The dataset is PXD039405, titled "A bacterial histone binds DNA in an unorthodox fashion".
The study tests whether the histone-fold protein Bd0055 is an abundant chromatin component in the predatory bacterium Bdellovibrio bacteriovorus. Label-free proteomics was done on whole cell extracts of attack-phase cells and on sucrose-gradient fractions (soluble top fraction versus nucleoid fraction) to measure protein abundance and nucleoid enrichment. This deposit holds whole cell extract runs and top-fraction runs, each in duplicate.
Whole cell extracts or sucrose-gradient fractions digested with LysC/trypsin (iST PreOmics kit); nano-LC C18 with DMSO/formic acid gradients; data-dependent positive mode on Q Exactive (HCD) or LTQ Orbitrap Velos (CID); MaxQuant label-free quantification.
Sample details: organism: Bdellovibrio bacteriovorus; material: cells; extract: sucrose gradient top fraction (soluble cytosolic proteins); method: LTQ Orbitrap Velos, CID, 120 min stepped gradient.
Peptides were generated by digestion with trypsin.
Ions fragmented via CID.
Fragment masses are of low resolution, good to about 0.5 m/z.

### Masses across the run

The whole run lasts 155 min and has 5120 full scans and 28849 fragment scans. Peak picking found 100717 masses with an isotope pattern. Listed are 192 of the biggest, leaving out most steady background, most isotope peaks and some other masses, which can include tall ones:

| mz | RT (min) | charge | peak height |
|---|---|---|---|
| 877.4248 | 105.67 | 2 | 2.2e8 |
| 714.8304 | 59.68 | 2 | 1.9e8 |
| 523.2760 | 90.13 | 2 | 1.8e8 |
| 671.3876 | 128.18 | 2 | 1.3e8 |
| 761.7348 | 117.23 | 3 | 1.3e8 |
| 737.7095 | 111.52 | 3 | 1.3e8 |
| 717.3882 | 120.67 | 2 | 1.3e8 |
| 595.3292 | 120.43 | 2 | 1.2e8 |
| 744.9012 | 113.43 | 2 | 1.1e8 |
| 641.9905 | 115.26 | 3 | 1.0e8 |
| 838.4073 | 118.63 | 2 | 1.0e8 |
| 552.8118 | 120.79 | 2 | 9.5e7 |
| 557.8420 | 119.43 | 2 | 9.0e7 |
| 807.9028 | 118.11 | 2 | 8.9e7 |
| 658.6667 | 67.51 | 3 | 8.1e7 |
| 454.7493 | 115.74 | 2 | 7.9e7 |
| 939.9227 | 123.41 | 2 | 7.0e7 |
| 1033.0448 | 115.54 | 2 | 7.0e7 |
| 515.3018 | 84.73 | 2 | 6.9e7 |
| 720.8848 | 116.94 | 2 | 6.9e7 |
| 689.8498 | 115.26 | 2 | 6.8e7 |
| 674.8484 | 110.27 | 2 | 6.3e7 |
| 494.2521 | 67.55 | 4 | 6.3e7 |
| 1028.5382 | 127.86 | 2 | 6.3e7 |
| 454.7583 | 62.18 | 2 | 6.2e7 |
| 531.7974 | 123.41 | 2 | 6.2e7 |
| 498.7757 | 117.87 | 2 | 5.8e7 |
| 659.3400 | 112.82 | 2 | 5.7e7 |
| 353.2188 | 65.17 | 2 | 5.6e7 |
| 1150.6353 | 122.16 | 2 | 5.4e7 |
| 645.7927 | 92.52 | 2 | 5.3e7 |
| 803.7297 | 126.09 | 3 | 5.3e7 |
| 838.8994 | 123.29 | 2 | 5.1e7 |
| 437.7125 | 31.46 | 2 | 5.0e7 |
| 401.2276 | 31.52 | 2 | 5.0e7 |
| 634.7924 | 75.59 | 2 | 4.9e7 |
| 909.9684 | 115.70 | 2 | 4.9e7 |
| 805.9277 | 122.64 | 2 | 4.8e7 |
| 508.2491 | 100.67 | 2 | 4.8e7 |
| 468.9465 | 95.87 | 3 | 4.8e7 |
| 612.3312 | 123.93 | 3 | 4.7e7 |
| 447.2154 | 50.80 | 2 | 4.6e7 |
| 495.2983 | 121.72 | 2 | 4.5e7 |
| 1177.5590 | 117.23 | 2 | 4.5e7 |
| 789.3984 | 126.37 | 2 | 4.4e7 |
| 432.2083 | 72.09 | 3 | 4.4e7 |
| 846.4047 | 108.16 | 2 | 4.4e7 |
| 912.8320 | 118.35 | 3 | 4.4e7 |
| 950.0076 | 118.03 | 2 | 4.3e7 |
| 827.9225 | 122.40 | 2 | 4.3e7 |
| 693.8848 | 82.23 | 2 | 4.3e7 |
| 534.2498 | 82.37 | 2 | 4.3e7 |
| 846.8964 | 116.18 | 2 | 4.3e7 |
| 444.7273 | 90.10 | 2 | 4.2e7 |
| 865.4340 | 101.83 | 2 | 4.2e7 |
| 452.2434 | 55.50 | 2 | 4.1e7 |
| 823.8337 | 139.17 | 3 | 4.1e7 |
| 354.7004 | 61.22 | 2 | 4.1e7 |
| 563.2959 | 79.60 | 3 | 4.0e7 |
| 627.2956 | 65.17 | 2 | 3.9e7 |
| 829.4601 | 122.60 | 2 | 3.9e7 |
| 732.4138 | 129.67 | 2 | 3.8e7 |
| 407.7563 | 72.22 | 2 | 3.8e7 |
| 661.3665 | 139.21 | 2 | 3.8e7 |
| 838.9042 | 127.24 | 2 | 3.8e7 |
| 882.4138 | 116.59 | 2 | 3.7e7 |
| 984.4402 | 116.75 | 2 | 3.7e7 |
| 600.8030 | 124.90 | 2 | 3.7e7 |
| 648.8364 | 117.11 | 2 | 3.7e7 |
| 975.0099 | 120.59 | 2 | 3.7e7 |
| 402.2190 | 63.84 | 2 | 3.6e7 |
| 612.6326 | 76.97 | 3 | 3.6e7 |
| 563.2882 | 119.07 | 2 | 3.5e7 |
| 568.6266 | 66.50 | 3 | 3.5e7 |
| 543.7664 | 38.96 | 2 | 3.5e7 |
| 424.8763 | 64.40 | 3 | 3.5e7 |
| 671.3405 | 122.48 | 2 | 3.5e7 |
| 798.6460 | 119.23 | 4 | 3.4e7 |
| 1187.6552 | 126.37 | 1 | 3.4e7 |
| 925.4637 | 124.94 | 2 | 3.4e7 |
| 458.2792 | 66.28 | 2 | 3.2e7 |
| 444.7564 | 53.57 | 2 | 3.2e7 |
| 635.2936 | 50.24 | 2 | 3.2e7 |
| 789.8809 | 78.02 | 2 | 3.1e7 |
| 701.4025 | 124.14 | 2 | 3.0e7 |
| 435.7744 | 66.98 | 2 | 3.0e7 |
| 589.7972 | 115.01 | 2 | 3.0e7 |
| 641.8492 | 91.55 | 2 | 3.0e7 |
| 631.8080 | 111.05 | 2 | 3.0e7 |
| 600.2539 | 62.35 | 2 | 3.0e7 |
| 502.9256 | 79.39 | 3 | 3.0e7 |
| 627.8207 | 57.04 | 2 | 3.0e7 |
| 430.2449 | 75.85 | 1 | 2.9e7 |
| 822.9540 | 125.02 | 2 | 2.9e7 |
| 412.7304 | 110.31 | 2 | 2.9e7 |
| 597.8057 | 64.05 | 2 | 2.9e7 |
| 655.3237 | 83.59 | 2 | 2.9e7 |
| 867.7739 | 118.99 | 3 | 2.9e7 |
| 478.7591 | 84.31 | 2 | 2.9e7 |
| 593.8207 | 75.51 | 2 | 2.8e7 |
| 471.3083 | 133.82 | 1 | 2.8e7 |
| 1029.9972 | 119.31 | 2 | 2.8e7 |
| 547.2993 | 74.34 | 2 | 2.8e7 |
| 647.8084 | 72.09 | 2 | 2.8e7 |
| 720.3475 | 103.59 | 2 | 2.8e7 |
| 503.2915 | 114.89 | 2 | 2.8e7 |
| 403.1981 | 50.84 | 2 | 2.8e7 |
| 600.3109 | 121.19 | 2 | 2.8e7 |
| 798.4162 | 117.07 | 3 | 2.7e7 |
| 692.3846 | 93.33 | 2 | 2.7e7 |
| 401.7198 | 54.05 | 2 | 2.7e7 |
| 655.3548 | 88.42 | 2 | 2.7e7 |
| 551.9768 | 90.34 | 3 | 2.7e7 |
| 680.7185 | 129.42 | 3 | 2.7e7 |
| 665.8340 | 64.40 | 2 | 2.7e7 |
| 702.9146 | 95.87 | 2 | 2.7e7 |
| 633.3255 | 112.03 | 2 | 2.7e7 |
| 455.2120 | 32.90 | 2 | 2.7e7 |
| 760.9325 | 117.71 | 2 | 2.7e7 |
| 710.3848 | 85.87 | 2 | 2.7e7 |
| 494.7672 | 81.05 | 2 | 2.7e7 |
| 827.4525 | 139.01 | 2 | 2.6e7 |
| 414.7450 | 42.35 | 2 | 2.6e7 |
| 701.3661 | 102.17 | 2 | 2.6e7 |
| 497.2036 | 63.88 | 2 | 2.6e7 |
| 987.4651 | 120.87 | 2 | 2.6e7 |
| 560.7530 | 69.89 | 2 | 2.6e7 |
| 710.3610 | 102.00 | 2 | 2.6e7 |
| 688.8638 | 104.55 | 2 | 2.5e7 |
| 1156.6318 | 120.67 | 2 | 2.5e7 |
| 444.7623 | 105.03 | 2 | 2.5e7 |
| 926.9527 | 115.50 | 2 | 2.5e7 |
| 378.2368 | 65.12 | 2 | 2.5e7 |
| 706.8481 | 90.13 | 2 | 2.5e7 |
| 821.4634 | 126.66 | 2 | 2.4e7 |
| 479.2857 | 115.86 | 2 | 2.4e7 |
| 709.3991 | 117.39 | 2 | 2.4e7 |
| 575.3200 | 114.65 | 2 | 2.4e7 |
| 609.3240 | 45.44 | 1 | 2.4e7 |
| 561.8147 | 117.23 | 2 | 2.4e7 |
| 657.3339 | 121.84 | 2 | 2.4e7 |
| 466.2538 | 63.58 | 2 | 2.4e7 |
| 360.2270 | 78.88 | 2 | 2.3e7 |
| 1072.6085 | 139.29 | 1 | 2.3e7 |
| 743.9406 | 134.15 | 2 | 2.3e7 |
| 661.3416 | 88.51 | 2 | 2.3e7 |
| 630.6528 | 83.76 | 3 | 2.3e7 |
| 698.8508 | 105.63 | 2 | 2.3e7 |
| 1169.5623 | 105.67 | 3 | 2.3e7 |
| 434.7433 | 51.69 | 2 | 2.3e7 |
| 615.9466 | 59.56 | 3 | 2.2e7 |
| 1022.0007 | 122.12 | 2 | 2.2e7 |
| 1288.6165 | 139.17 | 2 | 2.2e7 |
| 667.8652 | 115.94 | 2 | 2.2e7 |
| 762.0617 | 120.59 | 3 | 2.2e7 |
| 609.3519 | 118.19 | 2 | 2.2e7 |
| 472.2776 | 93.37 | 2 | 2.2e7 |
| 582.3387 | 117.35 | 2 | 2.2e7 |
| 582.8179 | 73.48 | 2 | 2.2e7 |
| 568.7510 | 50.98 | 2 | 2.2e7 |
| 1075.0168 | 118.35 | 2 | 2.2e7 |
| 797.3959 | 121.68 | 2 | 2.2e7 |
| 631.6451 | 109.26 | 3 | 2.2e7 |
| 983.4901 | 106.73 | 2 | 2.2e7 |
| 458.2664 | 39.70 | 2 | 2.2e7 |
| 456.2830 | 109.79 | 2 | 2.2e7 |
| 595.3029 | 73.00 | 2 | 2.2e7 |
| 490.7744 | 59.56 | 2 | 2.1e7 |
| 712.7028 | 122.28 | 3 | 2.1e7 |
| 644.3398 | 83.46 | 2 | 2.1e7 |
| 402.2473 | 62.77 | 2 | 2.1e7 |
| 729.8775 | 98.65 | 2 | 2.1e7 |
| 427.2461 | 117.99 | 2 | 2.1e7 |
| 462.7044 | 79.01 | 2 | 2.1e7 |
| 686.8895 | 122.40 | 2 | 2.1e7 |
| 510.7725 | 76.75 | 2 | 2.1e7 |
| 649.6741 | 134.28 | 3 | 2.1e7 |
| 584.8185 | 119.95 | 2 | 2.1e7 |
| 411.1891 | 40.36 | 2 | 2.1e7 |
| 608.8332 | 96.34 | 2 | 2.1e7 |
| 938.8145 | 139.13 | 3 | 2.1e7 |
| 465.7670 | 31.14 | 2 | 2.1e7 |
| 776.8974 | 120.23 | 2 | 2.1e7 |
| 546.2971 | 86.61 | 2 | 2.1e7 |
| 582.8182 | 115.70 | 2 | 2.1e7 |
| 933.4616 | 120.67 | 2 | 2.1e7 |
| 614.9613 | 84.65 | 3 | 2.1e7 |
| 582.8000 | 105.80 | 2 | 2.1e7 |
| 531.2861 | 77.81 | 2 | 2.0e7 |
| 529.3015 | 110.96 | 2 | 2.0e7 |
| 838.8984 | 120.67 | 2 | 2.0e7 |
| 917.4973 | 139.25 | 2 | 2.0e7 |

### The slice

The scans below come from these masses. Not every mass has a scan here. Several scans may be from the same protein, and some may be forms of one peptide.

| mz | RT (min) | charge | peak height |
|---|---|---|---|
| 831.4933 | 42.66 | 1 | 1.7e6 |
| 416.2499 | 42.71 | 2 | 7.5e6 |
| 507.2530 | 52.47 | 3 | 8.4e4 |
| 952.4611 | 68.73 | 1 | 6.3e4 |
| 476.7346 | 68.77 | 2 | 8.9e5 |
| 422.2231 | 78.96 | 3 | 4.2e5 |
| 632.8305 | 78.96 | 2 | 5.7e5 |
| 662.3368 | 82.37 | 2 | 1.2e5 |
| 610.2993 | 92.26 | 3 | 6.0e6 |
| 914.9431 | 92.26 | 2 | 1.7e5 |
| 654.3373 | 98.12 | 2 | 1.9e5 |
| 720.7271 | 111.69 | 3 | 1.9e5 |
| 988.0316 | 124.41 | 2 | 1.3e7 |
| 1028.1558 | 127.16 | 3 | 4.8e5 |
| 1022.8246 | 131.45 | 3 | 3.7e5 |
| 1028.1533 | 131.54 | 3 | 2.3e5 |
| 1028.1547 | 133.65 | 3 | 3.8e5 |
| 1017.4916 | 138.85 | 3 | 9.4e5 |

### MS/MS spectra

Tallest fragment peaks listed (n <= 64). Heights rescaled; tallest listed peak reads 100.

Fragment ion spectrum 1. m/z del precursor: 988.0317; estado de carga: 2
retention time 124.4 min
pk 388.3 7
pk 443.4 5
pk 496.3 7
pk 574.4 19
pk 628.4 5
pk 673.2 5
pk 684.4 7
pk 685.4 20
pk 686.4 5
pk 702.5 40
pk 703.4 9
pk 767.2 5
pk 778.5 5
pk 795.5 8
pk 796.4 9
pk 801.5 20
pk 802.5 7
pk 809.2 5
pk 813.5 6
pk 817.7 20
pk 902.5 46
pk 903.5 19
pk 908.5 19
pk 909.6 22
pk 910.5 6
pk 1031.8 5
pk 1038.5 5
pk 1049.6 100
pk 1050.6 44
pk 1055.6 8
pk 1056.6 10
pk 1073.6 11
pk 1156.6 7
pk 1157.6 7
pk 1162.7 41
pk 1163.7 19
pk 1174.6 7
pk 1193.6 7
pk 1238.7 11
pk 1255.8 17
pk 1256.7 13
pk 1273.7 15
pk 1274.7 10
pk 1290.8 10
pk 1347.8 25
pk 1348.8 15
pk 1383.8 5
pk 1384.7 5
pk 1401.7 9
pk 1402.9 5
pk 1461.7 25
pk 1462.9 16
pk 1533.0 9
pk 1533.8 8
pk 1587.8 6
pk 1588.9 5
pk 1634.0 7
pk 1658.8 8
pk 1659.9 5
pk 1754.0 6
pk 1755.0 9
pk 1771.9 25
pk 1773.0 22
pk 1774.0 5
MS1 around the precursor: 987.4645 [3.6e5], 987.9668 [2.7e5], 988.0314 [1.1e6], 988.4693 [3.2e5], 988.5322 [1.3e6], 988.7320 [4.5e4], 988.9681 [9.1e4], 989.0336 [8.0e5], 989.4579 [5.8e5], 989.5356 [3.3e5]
What each peak is: 388.3 y4; 574.4 y6; 702.5 y7; 801.5 y8; 902.5 y9; 1049.6 y10; 1162.7 y11; 1290.8 y12; 1347.8 y13; 1461.7 y14; 1533.0 y15; 767.2 y15²⁺; 1634.0 y16; 817.7 y16²⁺; 443.4 b4; 628.4 b6; 685.4 b7; 813.5 b8; 1073.6 b10; 1174.6 b11; 1273.7 b12; 1401.7 b13; 1587.8 b15; 1658.8 b16; 1771.9 b17; 684.4 y7-H2O; 496.3 b5-H2O; 795.5 b8-H2O; 796.4 b8-NH3; 908.5 b9-H2O; 909.6 b9-NH3; 1055.6 b10-H2O; 1056.6 b10-NH3; 1156.6 b11-H2O; 1157.6 b11-NH3; 1255.8 b12-H2O; 1383.8 b13-H2O; 1754.0 b17-H2O; 1755.0 b17-NH3; 686.4 b7 isotope; 703.4 y7 isotope; 802.5 y8 isotope; 903.5 y9 isotope; 910.5 b9-NH3 isotope; 1050.6 y10 isotope; 1163.7 y11 isotope; 1256.7 b12-H2O isotope; 1274.7 b12 isotope; 1348.8 y13 isotope; 1402.9 b13 isotope; 1462.9 y14 isotope; 1533.8 y15 isotope; 1588.9 b15 isotope; 1659.9 b16 isotope; 1773.0 b17 isotope
Leading candidate: DLLTANGQIFTVQGEAIGK - very high, 99%
From: Malate dehydrogenase (mdh, P61973)

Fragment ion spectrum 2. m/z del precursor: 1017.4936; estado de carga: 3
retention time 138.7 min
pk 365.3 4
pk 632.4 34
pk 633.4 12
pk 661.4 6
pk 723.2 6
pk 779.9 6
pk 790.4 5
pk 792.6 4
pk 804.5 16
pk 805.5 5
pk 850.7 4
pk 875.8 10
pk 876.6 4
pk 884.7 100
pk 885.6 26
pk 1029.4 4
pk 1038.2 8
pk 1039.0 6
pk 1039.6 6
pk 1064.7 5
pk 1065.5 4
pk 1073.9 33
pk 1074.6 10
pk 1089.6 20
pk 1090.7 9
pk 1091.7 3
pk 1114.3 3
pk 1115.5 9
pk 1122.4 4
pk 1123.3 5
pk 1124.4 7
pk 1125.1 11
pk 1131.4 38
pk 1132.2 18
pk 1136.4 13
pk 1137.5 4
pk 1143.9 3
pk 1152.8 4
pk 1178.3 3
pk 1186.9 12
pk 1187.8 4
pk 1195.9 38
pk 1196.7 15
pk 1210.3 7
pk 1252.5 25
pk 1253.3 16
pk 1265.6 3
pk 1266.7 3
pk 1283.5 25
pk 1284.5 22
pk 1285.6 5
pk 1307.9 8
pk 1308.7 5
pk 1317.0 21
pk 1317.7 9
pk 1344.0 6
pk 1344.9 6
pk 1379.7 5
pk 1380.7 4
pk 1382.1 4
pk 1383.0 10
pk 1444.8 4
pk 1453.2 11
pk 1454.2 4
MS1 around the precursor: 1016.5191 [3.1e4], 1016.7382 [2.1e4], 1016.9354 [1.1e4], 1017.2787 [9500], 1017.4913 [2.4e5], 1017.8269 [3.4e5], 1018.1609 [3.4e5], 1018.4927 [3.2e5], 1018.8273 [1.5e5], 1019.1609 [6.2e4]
What each peak is: 365.3 y3; 632.4 y6; 804.5 y8; 1089.6 y11; 1444.8 y14; 723.2 y14²⁺; 884.7 y17²⁺; 1131.4 y21²⁺; 1195.9 y22²⁺; 1252.5 y23²⁺; 1317.0 y24²⁺; 1382.1 y25²⁺; 661.4 b6; 790.4 b7; 1136.4 b10; 1283.5 b11; 1038.2 b18²⁺; 1210.3 b22²⁺; 1265.6 b11-H2O; 1073.9 y20²⁺ or b19²⁺; 633.4 y6 isotope; 805.5 y8 isotope; 1090.7 y11 isotope; 1137.5 b10 isotope; 1266.7 b11-H2O isotope; 1284.5 b11 isotope
Leading candidate: GVMMELEDC[+57.0215]AFPLLHSMIATGDPAVAFK - very high, 99%
From: Malate dehydrogenase (mdh, P61973)

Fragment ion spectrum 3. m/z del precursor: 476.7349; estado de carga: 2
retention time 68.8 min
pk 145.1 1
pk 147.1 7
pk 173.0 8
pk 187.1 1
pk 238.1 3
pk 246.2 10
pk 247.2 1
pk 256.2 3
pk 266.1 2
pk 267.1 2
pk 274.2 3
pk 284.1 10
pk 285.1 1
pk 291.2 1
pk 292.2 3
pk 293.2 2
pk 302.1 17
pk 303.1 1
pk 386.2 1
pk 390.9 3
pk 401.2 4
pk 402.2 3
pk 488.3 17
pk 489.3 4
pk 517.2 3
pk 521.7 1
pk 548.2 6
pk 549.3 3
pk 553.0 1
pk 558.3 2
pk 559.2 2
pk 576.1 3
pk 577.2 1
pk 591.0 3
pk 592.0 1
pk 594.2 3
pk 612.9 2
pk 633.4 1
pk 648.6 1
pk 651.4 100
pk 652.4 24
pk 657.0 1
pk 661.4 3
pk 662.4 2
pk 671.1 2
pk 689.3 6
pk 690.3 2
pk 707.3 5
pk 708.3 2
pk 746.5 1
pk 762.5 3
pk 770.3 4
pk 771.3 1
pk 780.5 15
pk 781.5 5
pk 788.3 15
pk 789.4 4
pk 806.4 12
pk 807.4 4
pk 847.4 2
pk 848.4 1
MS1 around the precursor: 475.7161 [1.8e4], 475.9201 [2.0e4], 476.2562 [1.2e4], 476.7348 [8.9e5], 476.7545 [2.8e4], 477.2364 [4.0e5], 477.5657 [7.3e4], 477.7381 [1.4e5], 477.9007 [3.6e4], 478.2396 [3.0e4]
What each peak is: 147.1 y1; 246.2 y2; 488.3 y4; 651.4 y5; 780.5 y6; 173.0 b2; 302.1 b3; 594.2 b5; 707.3 b6; 806.4 b7; 762.5 y6-H2O; 284.1 b3-H2O; 689.3 b6-H2O; 788.3 b7-H2O; 274.2 a3; 489.3 y4 isotope; 652.4 y5 isotope; 708.3 b6 isotope; 781.5 y6 isotope; 807.4 b7 isotope
Leading candidate: N[+0.9840]GEYEIVK - high, 95%
From: Malate dehydrogenase (mdh, P61973)

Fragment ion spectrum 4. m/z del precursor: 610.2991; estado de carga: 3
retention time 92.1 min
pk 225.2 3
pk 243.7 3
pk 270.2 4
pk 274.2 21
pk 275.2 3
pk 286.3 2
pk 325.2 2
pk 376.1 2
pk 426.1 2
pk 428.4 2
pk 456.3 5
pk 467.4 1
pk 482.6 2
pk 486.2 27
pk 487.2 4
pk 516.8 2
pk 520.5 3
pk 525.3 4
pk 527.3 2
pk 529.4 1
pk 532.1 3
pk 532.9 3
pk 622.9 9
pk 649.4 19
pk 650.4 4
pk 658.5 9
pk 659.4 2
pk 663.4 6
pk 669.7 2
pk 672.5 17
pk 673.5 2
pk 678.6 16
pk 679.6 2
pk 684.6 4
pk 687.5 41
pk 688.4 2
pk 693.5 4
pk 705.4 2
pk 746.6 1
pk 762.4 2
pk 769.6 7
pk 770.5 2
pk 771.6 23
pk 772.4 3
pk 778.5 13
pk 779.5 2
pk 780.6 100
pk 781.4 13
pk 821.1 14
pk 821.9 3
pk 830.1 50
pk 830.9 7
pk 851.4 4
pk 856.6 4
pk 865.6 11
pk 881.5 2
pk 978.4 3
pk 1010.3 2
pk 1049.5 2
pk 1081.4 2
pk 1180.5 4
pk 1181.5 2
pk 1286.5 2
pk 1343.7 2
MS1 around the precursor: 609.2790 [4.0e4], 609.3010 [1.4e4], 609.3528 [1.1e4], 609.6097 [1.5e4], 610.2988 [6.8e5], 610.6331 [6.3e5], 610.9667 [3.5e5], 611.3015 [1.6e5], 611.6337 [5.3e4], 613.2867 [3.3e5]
What each peak is: 274.2 y2; 486.2 y4; 243.7 y4²⁺; 649.4 y5; 325.2 y5²⁺; 978.4 y8; 658.5 y11²⁺; 687.5 y12²⁺; 780.6 y13²⁺; 830.1 y14²⁺; 865.6 y15²⁺; 270.2 b3; 456.3 b4; 851.4 b8; 1049.5 b10; 525.3 b10²⁺; 1180.5 b11; 1343.7 b12; 672.5 b12²⁺; 778.5 b14²⁺; 762.4 y6-H2O; 678.6 y12-H2O²⁺; 771.6 y13-H2O²⁺; 821.1 y14-H2O²⁺; 663.4 b12-H2O²⁺; 769.6 b14-H2O²⁺; 487.2 y4 isotope; 650.4 y5 isotope; 1181.5 b11 isotope
Leading candidate: VAVWGNHSPTMYPDVR - very high, 99%
From: Malate dehydrogenase (mdh, P61973)

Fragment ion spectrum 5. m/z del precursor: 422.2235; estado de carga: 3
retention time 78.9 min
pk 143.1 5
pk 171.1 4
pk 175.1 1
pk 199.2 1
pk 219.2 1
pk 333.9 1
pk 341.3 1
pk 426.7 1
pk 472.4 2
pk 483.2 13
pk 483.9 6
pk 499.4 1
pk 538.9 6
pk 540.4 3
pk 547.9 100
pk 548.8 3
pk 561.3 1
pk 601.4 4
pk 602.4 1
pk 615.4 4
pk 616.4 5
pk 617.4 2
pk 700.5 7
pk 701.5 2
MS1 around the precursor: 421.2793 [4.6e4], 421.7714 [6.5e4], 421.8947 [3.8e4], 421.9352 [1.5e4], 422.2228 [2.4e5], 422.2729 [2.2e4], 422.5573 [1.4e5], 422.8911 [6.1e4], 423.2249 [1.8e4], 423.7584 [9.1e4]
What each peak is: 483.2 y8²⁺; 547.9 y9²⁺; 171.1 b2; 538.9 y9-H2O²⁺; 143.1 a2
Leading candidate: GLEIDAFSREK - high, 90%
From: Malate dehydrogenase (mdh, P61973)

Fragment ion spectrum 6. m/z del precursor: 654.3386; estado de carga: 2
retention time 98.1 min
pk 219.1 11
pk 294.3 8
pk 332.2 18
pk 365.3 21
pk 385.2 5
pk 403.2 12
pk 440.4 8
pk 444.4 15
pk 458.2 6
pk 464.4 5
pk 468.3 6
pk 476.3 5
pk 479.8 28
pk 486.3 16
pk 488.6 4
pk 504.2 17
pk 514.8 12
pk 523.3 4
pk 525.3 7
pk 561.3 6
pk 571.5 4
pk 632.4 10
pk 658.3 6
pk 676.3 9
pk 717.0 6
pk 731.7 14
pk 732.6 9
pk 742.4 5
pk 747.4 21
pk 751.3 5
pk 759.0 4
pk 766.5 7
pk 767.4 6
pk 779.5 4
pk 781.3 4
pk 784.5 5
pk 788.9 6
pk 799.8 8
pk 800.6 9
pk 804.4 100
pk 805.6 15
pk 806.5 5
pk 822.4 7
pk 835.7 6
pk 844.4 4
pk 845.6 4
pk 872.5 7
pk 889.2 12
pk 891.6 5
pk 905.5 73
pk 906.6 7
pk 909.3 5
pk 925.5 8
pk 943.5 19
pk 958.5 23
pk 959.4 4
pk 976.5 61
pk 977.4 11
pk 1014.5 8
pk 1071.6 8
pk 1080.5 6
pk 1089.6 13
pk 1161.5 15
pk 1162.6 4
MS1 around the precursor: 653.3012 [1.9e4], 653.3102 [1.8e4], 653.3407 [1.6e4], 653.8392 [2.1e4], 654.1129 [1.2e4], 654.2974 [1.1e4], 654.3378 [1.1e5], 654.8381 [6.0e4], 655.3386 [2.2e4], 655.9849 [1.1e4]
Relative to scan 2, the neutral mass is about 1742.80 Da lighter. Shared peaks include scan 2's y3, y6, y8 and y11.
What each peak is: 294.3 y2; 365.3 y3; 464.4 y4; 632.4 y6; 747.4 y7; 804.4 y8; 905.5 y9; 976.5 y10; 1089.6 y11; 219.1 b2; 332.2 b3; 403.2 b4; 504.2 b5; 561.3 b6; 676.3 b7; 844.4 b9; 943.5 b10; 1014.5 b11; 1161.5 b12; 444.4 y9-H2O²⁺; 958.5 y10-H2O; 479.8 y10-H2O²⁺; 1071.6 y11-H2O; 385.2 b4-H2O; 486.3 b5-H2O; 658.3 b7-H2O; 925.5 b10-H2O; 476.3 a5; 805.6 y8 isotope; 906.6 y9 isotope; 977.4 y10 isotope; 1162.6 b12 isotope
Leading candidate: SMIATGDPAVAFK - very high, 99%
From: Malate dehydrogenase (mdh, P61973)

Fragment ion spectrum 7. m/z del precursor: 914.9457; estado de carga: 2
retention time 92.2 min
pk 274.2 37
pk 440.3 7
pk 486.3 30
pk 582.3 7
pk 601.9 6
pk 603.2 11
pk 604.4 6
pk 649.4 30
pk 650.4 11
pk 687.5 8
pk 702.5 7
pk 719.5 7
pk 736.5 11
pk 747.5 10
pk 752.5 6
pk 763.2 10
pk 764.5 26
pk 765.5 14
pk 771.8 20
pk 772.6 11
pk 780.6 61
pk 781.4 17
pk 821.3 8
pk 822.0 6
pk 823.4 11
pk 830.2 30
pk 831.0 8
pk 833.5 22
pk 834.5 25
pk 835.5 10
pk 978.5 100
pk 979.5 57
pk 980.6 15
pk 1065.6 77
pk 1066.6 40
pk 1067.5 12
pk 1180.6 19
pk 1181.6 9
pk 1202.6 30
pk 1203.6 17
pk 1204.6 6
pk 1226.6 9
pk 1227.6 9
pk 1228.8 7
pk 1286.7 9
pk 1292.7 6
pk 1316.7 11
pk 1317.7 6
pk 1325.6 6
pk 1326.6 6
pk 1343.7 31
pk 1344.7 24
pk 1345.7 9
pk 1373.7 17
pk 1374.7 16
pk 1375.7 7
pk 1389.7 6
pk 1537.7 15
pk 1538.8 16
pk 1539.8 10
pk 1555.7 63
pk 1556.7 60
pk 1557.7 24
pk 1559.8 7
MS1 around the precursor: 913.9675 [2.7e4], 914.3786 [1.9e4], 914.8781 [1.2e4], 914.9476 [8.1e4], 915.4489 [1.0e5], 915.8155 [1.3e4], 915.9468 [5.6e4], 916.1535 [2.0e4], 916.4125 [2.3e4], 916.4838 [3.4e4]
The same neutral mass as scan 4, in a different charge state and at about the same time. Recurring here: that scan's b11, b12, y2, y4, y5, y8, y12²⁺ and y14²⁺.
What each peak is: 274.2 y2; 486.3 y4; 649.4 y5; 978.5 y8; 1065.6 y9; 1202.6 y10; 601.9 y10²⁺; 1316.7 y11; 1373.7 y12; 687.5 y12²⁺; 1559.8 y13; 830.2 y14²⁺; 764.5 b7; 1180.6 b11; 1343.7 b12; 1555.7 b14; 747.5 b7-NH3; 833.5 b8-H2O; 834.5 b8-NH3; 1325.6 b12-H2O; 1326.6 b12-NH3; 1537.7 b14-H2O; 1538.8 b14-NH3; 736.5 a7; 780.6 y13²⁺ or y6; 650.4 y5 isotope; 765.5 b7 isotope; 835.5 b8-NH3 isotope; 979.5 y8 isotope; 1066.6 y9 isotope; 1181.6 b11 isotope; 1203.6 y10 isotope; 1317.7 y11 isotope; 1344.7 b12 isotope; 1374.7 y12 isotope; 1539.8 b14-NH3 isotope; 1556.7 b14 isotope
Leading candidate: VAVWGNHSPTMYPDVR - very high, 99%
From: Malate dehydrogenase (mdh, P61973)

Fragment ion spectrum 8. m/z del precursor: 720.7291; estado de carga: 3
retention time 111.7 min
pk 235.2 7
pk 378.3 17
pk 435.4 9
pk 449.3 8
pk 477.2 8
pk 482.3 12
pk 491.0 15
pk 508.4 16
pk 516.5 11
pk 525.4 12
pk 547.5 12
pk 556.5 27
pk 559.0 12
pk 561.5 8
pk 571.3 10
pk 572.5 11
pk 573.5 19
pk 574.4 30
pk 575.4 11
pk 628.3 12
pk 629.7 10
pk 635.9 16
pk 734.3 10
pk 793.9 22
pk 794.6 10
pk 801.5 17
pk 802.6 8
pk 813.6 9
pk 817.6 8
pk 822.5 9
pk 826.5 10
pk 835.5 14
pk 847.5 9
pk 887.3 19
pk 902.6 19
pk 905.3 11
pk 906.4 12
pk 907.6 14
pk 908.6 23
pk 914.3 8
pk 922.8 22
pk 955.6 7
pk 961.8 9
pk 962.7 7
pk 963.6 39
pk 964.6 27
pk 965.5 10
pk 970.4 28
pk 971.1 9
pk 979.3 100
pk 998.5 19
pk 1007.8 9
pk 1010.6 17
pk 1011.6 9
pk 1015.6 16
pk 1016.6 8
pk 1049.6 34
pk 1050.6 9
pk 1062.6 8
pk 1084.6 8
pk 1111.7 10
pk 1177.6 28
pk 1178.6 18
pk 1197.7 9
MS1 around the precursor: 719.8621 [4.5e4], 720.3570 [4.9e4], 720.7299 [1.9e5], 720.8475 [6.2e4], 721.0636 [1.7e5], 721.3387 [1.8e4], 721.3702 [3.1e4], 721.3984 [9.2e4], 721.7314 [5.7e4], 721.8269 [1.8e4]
Against scan 1, this peptide measures about 185.12 Da heavier. Recurring here: scan 1's y6, y8, y9, y10 and y16²⁺. Moved by the same mass: scan 1's b8 to 998.5 (b9 here).
What each peak is: 574.4 y6; 801.5 y8; 902.6 y9; 1049.6 y10; 525.4 y10²⁺; 817.6 y16²⁺; 998.5 b9; 1111.7 b10; 556.5 b10²⁺; 793.9 b14²⁺; 822.5 b15²⁺; 887.3 b16²⁺; 922.8 b17²⁺; 979.3 b18²⁺; 1007.8 b19²⁺; 813.6 b15-H2O²⁺ or b7; 575.4 y6 isotope; 802.6 y8 isotope; 1050.6 y10 isotope
Leading candidate: K[+57.0215]DLLTANGQIFTVQGEAIGK - low, 60%; KD[+57.0215]LLTANGQIFTVQGEAIGK - very low, 15%
From: Malate dehydrogenase (mdh, P61973), if the peptide is right

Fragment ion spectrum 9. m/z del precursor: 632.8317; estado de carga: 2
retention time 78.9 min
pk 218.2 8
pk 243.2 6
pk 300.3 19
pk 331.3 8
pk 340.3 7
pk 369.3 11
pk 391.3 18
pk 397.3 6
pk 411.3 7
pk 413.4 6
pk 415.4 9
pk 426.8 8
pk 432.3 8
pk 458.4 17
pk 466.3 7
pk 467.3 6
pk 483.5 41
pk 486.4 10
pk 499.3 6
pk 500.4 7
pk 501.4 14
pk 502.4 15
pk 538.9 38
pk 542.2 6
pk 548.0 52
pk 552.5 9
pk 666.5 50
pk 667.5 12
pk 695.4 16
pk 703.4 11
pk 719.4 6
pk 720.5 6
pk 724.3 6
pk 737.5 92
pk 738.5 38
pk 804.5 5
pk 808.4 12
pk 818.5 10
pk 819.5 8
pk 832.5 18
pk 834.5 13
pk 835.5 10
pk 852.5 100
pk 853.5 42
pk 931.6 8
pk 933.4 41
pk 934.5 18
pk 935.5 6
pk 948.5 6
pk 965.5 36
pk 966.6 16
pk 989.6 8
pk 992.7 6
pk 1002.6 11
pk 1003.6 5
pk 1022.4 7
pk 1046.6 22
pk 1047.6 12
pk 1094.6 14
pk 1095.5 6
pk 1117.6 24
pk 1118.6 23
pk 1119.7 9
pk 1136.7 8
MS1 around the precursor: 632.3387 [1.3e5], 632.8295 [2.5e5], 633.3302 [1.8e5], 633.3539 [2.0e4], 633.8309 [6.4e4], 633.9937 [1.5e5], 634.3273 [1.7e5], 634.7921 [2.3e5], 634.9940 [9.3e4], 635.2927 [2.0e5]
What each peak is: 432.3 y3; 666.5 y5; 737.5 y6; 369.3 y6²⁺; 852.5 y7; 426.8 y7²⁺; 965.5 y8; 483.5 y8²⁺; 1094.6 y9; 548.0 y9²⁺; 300.3 b3; 413.4 b4; 989.6 b9; 1118.6 b10; 415.4 y3-NH3; 501.4 y4-H2O; 719.4 y6-H2O; 720.5 y6-NH3; 834.5 y7-H2O; 948.5 y8-NH3; 500.4 a5; 667.5 y5 isotope; 738.5 y6 isotope; 853.5 y7 isotope; 966.6 y8 isotope; 1095.5 y9 isotope; 1119.7 b10 isotope
Leading candidate: GLEIDAFSREK - very high, 99%
From: Malate dehydrogenase (mdh, P61973)

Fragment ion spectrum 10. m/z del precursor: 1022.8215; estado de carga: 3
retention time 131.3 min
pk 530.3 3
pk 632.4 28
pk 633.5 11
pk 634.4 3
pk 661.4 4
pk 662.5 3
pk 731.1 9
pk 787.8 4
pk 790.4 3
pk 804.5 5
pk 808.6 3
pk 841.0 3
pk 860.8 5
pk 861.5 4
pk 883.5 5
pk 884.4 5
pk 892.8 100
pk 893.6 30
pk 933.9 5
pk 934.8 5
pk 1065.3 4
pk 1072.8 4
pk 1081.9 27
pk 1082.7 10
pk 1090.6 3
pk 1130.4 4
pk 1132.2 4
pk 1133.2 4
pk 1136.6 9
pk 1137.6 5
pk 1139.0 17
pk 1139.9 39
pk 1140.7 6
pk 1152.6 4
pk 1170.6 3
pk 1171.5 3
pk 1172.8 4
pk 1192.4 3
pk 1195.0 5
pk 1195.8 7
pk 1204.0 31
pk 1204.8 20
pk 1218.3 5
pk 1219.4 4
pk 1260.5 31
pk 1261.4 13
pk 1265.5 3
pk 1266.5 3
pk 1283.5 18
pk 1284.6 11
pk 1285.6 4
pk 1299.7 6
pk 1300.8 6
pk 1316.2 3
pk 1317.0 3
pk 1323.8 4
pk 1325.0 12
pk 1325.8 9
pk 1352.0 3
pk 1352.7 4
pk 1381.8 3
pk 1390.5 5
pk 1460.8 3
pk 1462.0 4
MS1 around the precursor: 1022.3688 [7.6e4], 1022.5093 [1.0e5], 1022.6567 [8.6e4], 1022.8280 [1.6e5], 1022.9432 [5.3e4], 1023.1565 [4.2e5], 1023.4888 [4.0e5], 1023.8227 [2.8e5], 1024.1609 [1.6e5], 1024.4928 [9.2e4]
Against scan 2, the neutral mass is about 15.98 Da heavier. Shared peaks include scan 2's b6, b7, b10, b11, y6 and y8. Shifted by that mass, divided by the ion's charge: scan 2's b22²⁺ to 1218.3, y14²⁺ to 731.1, y17²⁺ to 892.8, y21²⁺ to 1139.0, y22²⁺ to 1204.0.
What each peak is: 632.4 y6; 804.5 y8; 1323.8 y13; 731.1 y14²⁺; 892.8 y17²⁺; 1139.0 y21²⁺; 1204.0 y22²⁺; 1260.5 y23²⁺; 1325.0 y24²⁺; 661.4 b6; 790.4 b7; 1136.6 b10; 1283.5 b11; 1132.2 b20²⁺; 1218.3 b22²⁺; 530.3 b5-H2O; 1265.5 b11-H2O; 1081.9 y20²⁺ or b19²⁺; 633.5 y6 isotope; 1137.6 b10 isotope; 1266.5 b11-H2O isotope; 1284.6 b11 isotope
Leading candidate: GVMMELEDC[+57.0215]AFPLLHSM[+15.9949]IATGDPAVAFK - very high, 99%
From: Malate dehydrogenase (mdh, P61973)

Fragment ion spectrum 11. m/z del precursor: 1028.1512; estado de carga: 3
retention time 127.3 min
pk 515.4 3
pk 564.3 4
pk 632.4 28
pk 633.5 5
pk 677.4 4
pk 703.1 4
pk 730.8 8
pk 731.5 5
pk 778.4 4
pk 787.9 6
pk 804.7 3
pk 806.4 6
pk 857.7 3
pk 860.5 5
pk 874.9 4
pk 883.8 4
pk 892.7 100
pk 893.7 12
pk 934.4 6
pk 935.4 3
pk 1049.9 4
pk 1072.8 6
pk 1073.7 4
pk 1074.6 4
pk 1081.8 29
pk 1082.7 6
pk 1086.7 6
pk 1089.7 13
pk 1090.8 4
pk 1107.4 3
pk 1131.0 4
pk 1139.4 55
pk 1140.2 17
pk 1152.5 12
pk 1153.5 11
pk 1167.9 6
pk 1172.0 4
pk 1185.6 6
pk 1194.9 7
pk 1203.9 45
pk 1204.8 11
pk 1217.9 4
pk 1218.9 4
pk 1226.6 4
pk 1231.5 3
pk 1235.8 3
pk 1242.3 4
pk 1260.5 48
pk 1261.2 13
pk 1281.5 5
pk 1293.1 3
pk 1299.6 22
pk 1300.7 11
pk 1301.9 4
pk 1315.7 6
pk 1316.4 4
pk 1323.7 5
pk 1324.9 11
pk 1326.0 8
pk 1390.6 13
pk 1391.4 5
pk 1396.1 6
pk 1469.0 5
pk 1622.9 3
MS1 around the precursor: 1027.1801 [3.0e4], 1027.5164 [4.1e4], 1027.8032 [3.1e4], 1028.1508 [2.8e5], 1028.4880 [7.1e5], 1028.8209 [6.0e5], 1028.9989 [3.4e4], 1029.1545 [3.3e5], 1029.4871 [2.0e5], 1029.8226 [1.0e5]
Relative to scan 10, the neutral mass is about 15.99 Da heavier. Recurring here: that scan's y6, y13, y14²⁺, y17²⁺, y21²⁺, y22²⁺, y23²⁺ and y24²⁺. Moved by the same mass: that scan's b6 to 677.4, b7 to 806.4, b10 to 1152.5, b11 to 1299.6.
What each peak is: 632.4 y6; 1089.7 y11; 1323.7 y13; 730.8 y14²⁺; 892.7 y17²⁺; 1081.8 y20²⁺; 1139.4 y21²⁺; 1203.9 y22²⁺; 1260.5 y23²⁺; 1324.9 y24²⁺; 1390.6 y25²⁺; 564.3 b5; 677.4 b6; 806.4 b7; 1152.5 b10; 1299.6 b11; 1622.9 b14; 1281.5 b11-H2O; 633.5 y6 isotope; 1090.8 y11 isotope; 1153.5 b10 isotope; 1300.7 b11 isotope
Leading candidate: GVM[+15.9949]MELEDC[+57.0215]AFPLLHSM[+15.9949]IATGDPAVAFK - moderate, 65%; GVMM[+15.9949]ELEDC[+57.0215]AFPLLHSM[+15.9949]IATGDPAVAFK - very low, 30%
From: Malate dehydrogenase (mdh, P61973)

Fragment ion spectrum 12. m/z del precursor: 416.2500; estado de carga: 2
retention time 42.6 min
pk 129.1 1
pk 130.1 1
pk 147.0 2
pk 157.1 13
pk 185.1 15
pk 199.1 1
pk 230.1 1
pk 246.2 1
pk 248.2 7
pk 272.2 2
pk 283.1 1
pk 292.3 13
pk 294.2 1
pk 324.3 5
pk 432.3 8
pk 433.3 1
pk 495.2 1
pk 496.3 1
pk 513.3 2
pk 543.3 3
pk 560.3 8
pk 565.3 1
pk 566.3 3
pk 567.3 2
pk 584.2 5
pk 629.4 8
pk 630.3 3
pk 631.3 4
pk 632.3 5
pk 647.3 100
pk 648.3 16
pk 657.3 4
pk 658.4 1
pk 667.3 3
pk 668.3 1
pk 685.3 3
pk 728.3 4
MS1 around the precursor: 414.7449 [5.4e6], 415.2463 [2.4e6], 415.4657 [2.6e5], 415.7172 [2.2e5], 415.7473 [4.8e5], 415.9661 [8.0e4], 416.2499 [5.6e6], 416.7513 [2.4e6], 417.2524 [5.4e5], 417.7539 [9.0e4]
What each peak is: 147.0 y1; 248.2 y2; 432.3 y4; 560.3 y5; 647.3 y6; 324.3 y6²⁺; 185.1 b2; 513.3 b5; 584.2 b6; 685.3 b7; 543.3 y5-NH3; 629.4 y6-H2O; 566.3 b6-H2O; 667.3 b7-H2O; 157.1 a2; 657.3 a7; 433.3 y4 isotope; 648.3 y6 isotope
Leading candidate: ALSQLATK - very high, 99%
From: Malate dehydrogenase (mdh, P61973)

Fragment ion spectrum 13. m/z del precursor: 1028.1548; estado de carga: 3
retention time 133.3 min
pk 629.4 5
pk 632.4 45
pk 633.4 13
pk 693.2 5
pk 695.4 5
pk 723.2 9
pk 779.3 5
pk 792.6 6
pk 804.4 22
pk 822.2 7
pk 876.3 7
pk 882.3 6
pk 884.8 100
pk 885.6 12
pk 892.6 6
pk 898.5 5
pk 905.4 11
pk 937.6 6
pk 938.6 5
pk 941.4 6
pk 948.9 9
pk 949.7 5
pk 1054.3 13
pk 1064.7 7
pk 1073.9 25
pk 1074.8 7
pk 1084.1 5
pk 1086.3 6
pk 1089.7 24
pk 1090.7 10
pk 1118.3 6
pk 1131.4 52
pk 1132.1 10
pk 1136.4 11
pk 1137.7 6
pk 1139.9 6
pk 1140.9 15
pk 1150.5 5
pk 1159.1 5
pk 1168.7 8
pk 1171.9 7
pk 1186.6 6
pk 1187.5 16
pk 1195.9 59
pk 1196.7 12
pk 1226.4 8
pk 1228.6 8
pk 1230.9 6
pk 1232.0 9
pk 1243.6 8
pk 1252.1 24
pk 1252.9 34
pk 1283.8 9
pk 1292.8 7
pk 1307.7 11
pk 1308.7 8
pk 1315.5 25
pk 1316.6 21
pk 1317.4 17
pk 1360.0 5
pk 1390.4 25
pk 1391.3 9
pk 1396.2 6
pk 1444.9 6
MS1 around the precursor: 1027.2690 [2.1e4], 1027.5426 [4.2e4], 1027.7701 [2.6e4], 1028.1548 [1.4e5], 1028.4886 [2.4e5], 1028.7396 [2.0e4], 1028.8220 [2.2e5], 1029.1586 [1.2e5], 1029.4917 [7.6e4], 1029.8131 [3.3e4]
Compared with scan 10, this peptide measures about 16.00 Da heavier. The peaks in common include scan 10's y6 and y8. Moved by the same mass, divided by the ion's charge: that scan's b22²⁺ to 1226.4.
What each peak is: 632.4 y6; 804.4 y8; 905.4 y9; 1307.7 y13; 1444.9 y14; 723.2 y14²⁺; 884.8 y17²⁺; 1073.9 y20²⁺; 1131.4 y21²⁺; 1195.9 y22²⁺; 1252.1 y23²⁺; 1390.4 y25²⁺; 693.2 b6; 1315.5 b11; 1054.3 b18²⁺; 1168.7 b21²⁺; 1226.4 b22²⁺; 1186.6 y22-H2O²⁺; 1089.7 y11 or b19²⁺; 633.4 y6 isotope; 1308.7 y13 isotope
Leading candidate: GVM[+15.9949]M[+15.9949]ELEDC[+57.0215]AFPLLHSMIATGDPAVAFK - very high, 99%
From: Malate dehydrogenase (mdh, P61973)

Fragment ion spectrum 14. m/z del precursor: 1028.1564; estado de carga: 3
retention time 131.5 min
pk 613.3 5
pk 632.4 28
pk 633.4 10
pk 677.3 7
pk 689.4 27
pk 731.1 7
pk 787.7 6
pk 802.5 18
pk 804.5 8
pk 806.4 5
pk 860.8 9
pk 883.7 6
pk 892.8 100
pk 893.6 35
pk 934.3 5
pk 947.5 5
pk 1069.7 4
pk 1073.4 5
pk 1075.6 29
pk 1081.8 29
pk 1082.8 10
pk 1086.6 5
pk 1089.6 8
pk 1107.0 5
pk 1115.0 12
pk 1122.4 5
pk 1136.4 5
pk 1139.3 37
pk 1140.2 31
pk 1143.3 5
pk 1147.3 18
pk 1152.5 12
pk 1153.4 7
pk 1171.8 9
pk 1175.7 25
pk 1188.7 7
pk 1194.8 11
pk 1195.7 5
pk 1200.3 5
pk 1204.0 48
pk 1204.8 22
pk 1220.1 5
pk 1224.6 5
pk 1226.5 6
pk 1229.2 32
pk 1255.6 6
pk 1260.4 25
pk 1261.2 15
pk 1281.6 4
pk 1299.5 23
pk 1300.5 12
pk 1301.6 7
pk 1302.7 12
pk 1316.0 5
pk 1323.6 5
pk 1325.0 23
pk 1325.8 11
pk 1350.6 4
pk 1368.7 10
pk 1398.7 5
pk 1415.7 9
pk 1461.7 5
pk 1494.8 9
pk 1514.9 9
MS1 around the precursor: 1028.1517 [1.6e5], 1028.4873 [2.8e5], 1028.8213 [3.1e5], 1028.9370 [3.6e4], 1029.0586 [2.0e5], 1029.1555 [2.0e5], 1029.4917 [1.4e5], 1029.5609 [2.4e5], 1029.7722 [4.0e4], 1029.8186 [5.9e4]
What each peak is: 632.4 y6; 804.5 y8; 1323.6 y13; 731.1 y14²⁺; 787.7 y15²⁺; 892.8 y17²⁺; 1081.8 y20²⁺; 1139.3 y21²⁺; 1204.0 y22²⁺; 1260.4 y23²⁺; 1325.0 y24²⁺; 677.3 b6; 806.4 b7; 1152.5 b10; 1299.5 b11; 1194.8 y22-H2O²⁺; 1281.6 b11-H2O; 633.4 y6 isotope; 1153.4 b10 isotope; 1300.5 b11 isotope
Leading candidate: GVMM[+15.9949]ELEDC[+57.0215]AFPLLHSM[+15.9949]IATGDPAVAFK - low, 50%; GVM[+15.9949]MELEDC[+57.0215]AFPLLHSM[+15.9949]IATGDPAVAFK - low, 40%
From: Malate dehydrogenase (mdh, P61973)

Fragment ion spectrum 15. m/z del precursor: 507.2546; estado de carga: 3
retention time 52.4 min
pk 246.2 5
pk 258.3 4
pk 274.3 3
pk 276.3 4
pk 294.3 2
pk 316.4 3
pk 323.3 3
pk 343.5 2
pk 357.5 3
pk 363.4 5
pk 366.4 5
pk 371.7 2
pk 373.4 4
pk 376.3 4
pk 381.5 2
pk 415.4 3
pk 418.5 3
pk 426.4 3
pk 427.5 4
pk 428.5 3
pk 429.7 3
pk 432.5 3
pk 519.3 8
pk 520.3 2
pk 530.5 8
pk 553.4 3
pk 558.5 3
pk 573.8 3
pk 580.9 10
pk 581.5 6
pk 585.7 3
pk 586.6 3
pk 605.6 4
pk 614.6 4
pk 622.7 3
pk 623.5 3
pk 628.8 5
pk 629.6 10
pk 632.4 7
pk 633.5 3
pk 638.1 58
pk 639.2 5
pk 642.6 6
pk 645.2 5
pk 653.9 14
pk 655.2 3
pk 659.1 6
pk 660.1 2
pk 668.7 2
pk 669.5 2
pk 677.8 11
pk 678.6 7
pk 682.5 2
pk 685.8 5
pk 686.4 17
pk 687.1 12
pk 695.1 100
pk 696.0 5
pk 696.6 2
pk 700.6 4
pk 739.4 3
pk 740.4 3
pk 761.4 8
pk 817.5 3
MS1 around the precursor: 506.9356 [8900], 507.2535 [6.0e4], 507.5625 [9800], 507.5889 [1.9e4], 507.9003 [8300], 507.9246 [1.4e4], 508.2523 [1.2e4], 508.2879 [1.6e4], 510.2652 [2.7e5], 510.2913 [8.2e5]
What each peak is: 276.3 y2; 519.3 y4; 632.4 y5; 761.4 y6; 530.5 y8²⁺; 580.9 y9²⁺; 638.1 y10²⁺; 695.1 y11²⁺; 246.2 b2; 520.3 y4 isotope; 633.5 y5 isotope
Leading candidate: MNNTLK[+57.0215]ELNEEK - moderate, 70%
From: Malate dehydrogenase (mdh, P61973), if the peptide is right

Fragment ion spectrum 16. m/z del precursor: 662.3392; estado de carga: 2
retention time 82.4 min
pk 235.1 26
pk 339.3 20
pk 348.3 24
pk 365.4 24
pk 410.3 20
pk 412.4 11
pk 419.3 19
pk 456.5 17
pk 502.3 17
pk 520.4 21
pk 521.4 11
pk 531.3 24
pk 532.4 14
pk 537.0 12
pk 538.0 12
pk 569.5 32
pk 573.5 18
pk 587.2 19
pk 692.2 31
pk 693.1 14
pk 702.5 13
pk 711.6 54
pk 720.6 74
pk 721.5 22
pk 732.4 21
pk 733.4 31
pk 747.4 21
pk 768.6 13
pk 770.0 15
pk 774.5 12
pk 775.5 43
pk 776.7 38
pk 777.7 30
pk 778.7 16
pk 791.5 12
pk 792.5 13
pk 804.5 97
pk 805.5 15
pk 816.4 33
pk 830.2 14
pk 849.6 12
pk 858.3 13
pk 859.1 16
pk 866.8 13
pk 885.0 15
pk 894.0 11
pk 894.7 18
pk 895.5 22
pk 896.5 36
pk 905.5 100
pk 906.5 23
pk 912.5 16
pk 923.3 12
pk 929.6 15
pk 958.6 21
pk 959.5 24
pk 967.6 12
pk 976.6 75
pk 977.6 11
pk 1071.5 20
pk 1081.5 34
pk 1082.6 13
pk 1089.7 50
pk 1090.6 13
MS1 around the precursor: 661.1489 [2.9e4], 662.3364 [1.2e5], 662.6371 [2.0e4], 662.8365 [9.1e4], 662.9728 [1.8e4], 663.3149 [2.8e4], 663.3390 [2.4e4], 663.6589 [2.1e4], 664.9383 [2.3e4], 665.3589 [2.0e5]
Relative to scan 6, the neutral mass is about 16.00 Da heavier. Shared peaks include that scan's y3, y7, y8, y9, y10 and y11. Shifted by that mass: that scan's b2 to 235.1, b4 to 419.3, b5 to 520.4, b7 to 692.2, b10 to 959.5.
What each peak is: 365.4 y3; 747.4 y7; 804.5 y8; 905.5 y9; 976.6 y10; 1089.7 y11; 235.1 b2; 419.3 b4; 520.4 b5; 692.2 b7; 959.5 b10; 502.3 b5-H2O; 348.3 b3 or y3-NH3; 693.1 b7 isotope; 805.5 y8 isotope; 906.5 y9 isotope; 977.6 y10 isotope; 1090.6 y11 isotope
Leading candidate: SM[+15.9949]IATGDPAVAFK - very high, 99%
From: Malate dehydrogenase (mdh, P61973)

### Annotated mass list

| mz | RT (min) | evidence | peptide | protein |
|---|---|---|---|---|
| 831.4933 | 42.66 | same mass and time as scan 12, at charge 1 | ALSQLATK | mdh |
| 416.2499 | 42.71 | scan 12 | ALSQLATK | mdh |
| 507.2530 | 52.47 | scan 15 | MNNTLK[+57.0215]ELNEEK (uncertain) | mdh, if the peptide is right |
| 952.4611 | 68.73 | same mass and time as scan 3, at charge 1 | N[+0.9840]GEYEIVK | mdh |
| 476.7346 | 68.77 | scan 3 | N[+0.9840]GEYEIVK | mdh |
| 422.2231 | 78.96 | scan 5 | GLEIDAFSREK | mdh |
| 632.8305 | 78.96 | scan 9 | GLEIDAFSREK | mdh |
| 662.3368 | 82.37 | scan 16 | SM[+15.9949]IATGDPAVAFK | mdh |
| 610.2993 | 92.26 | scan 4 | VAVWGNHSPTMYPDVR | mdh |
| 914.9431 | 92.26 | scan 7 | VAVWGNHSPTMYPDVR | mdh |
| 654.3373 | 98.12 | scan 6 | SMIATGDPAVAFK | mdh |
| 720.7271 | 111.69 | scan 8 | K[+57.0215]DLLTANGQIFTVQGEAIGK (uncertain) | mdh, if the peptide is right |
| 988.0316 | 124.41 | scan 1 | DLLTANGQIFTVQGEAIGK | mdh |
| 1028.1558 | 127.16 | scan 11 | GVM[+15.9949]MELEDC[+57.0215]AFPLLHSM[+15.9949]IATGDPAVAFK (site uncertain) | mdh |
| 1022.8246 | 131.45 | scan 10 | GVMMELEDC[+57.0215]AFPLLHSM[+15.9949]IATGDPAVAFK | mdh |
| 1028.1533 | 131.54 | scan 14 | GVMM[+15.9949]ELEDC[+57.0215]AFPLLHSM[+15.9949]IATGDPAVAFK (site uncertain) | mdh |
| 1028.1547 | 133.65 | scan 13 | GVM[+15.9949]M[+15.9949]ELEDC[+57.0215]AFPLLHSMIATGDPAVAFK | mdh |
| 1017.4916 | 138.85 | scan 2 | GVMMELEDC[+57.0215]AFPLLHSMIATGDPAVAFK | mdh |

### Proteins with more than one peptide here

- Scans 1, 2, 3, 4, 5, 6, 7, 9, 10, 11, 12, 13, 14 and 16: 7 peptides of Malate dehydrogenase (mdh, P61973). These scans cover residues 54-81, 102-120, 168-175, 186-201 and 298-316 of its 335 residues. Scans 8 and 15 may belong here too.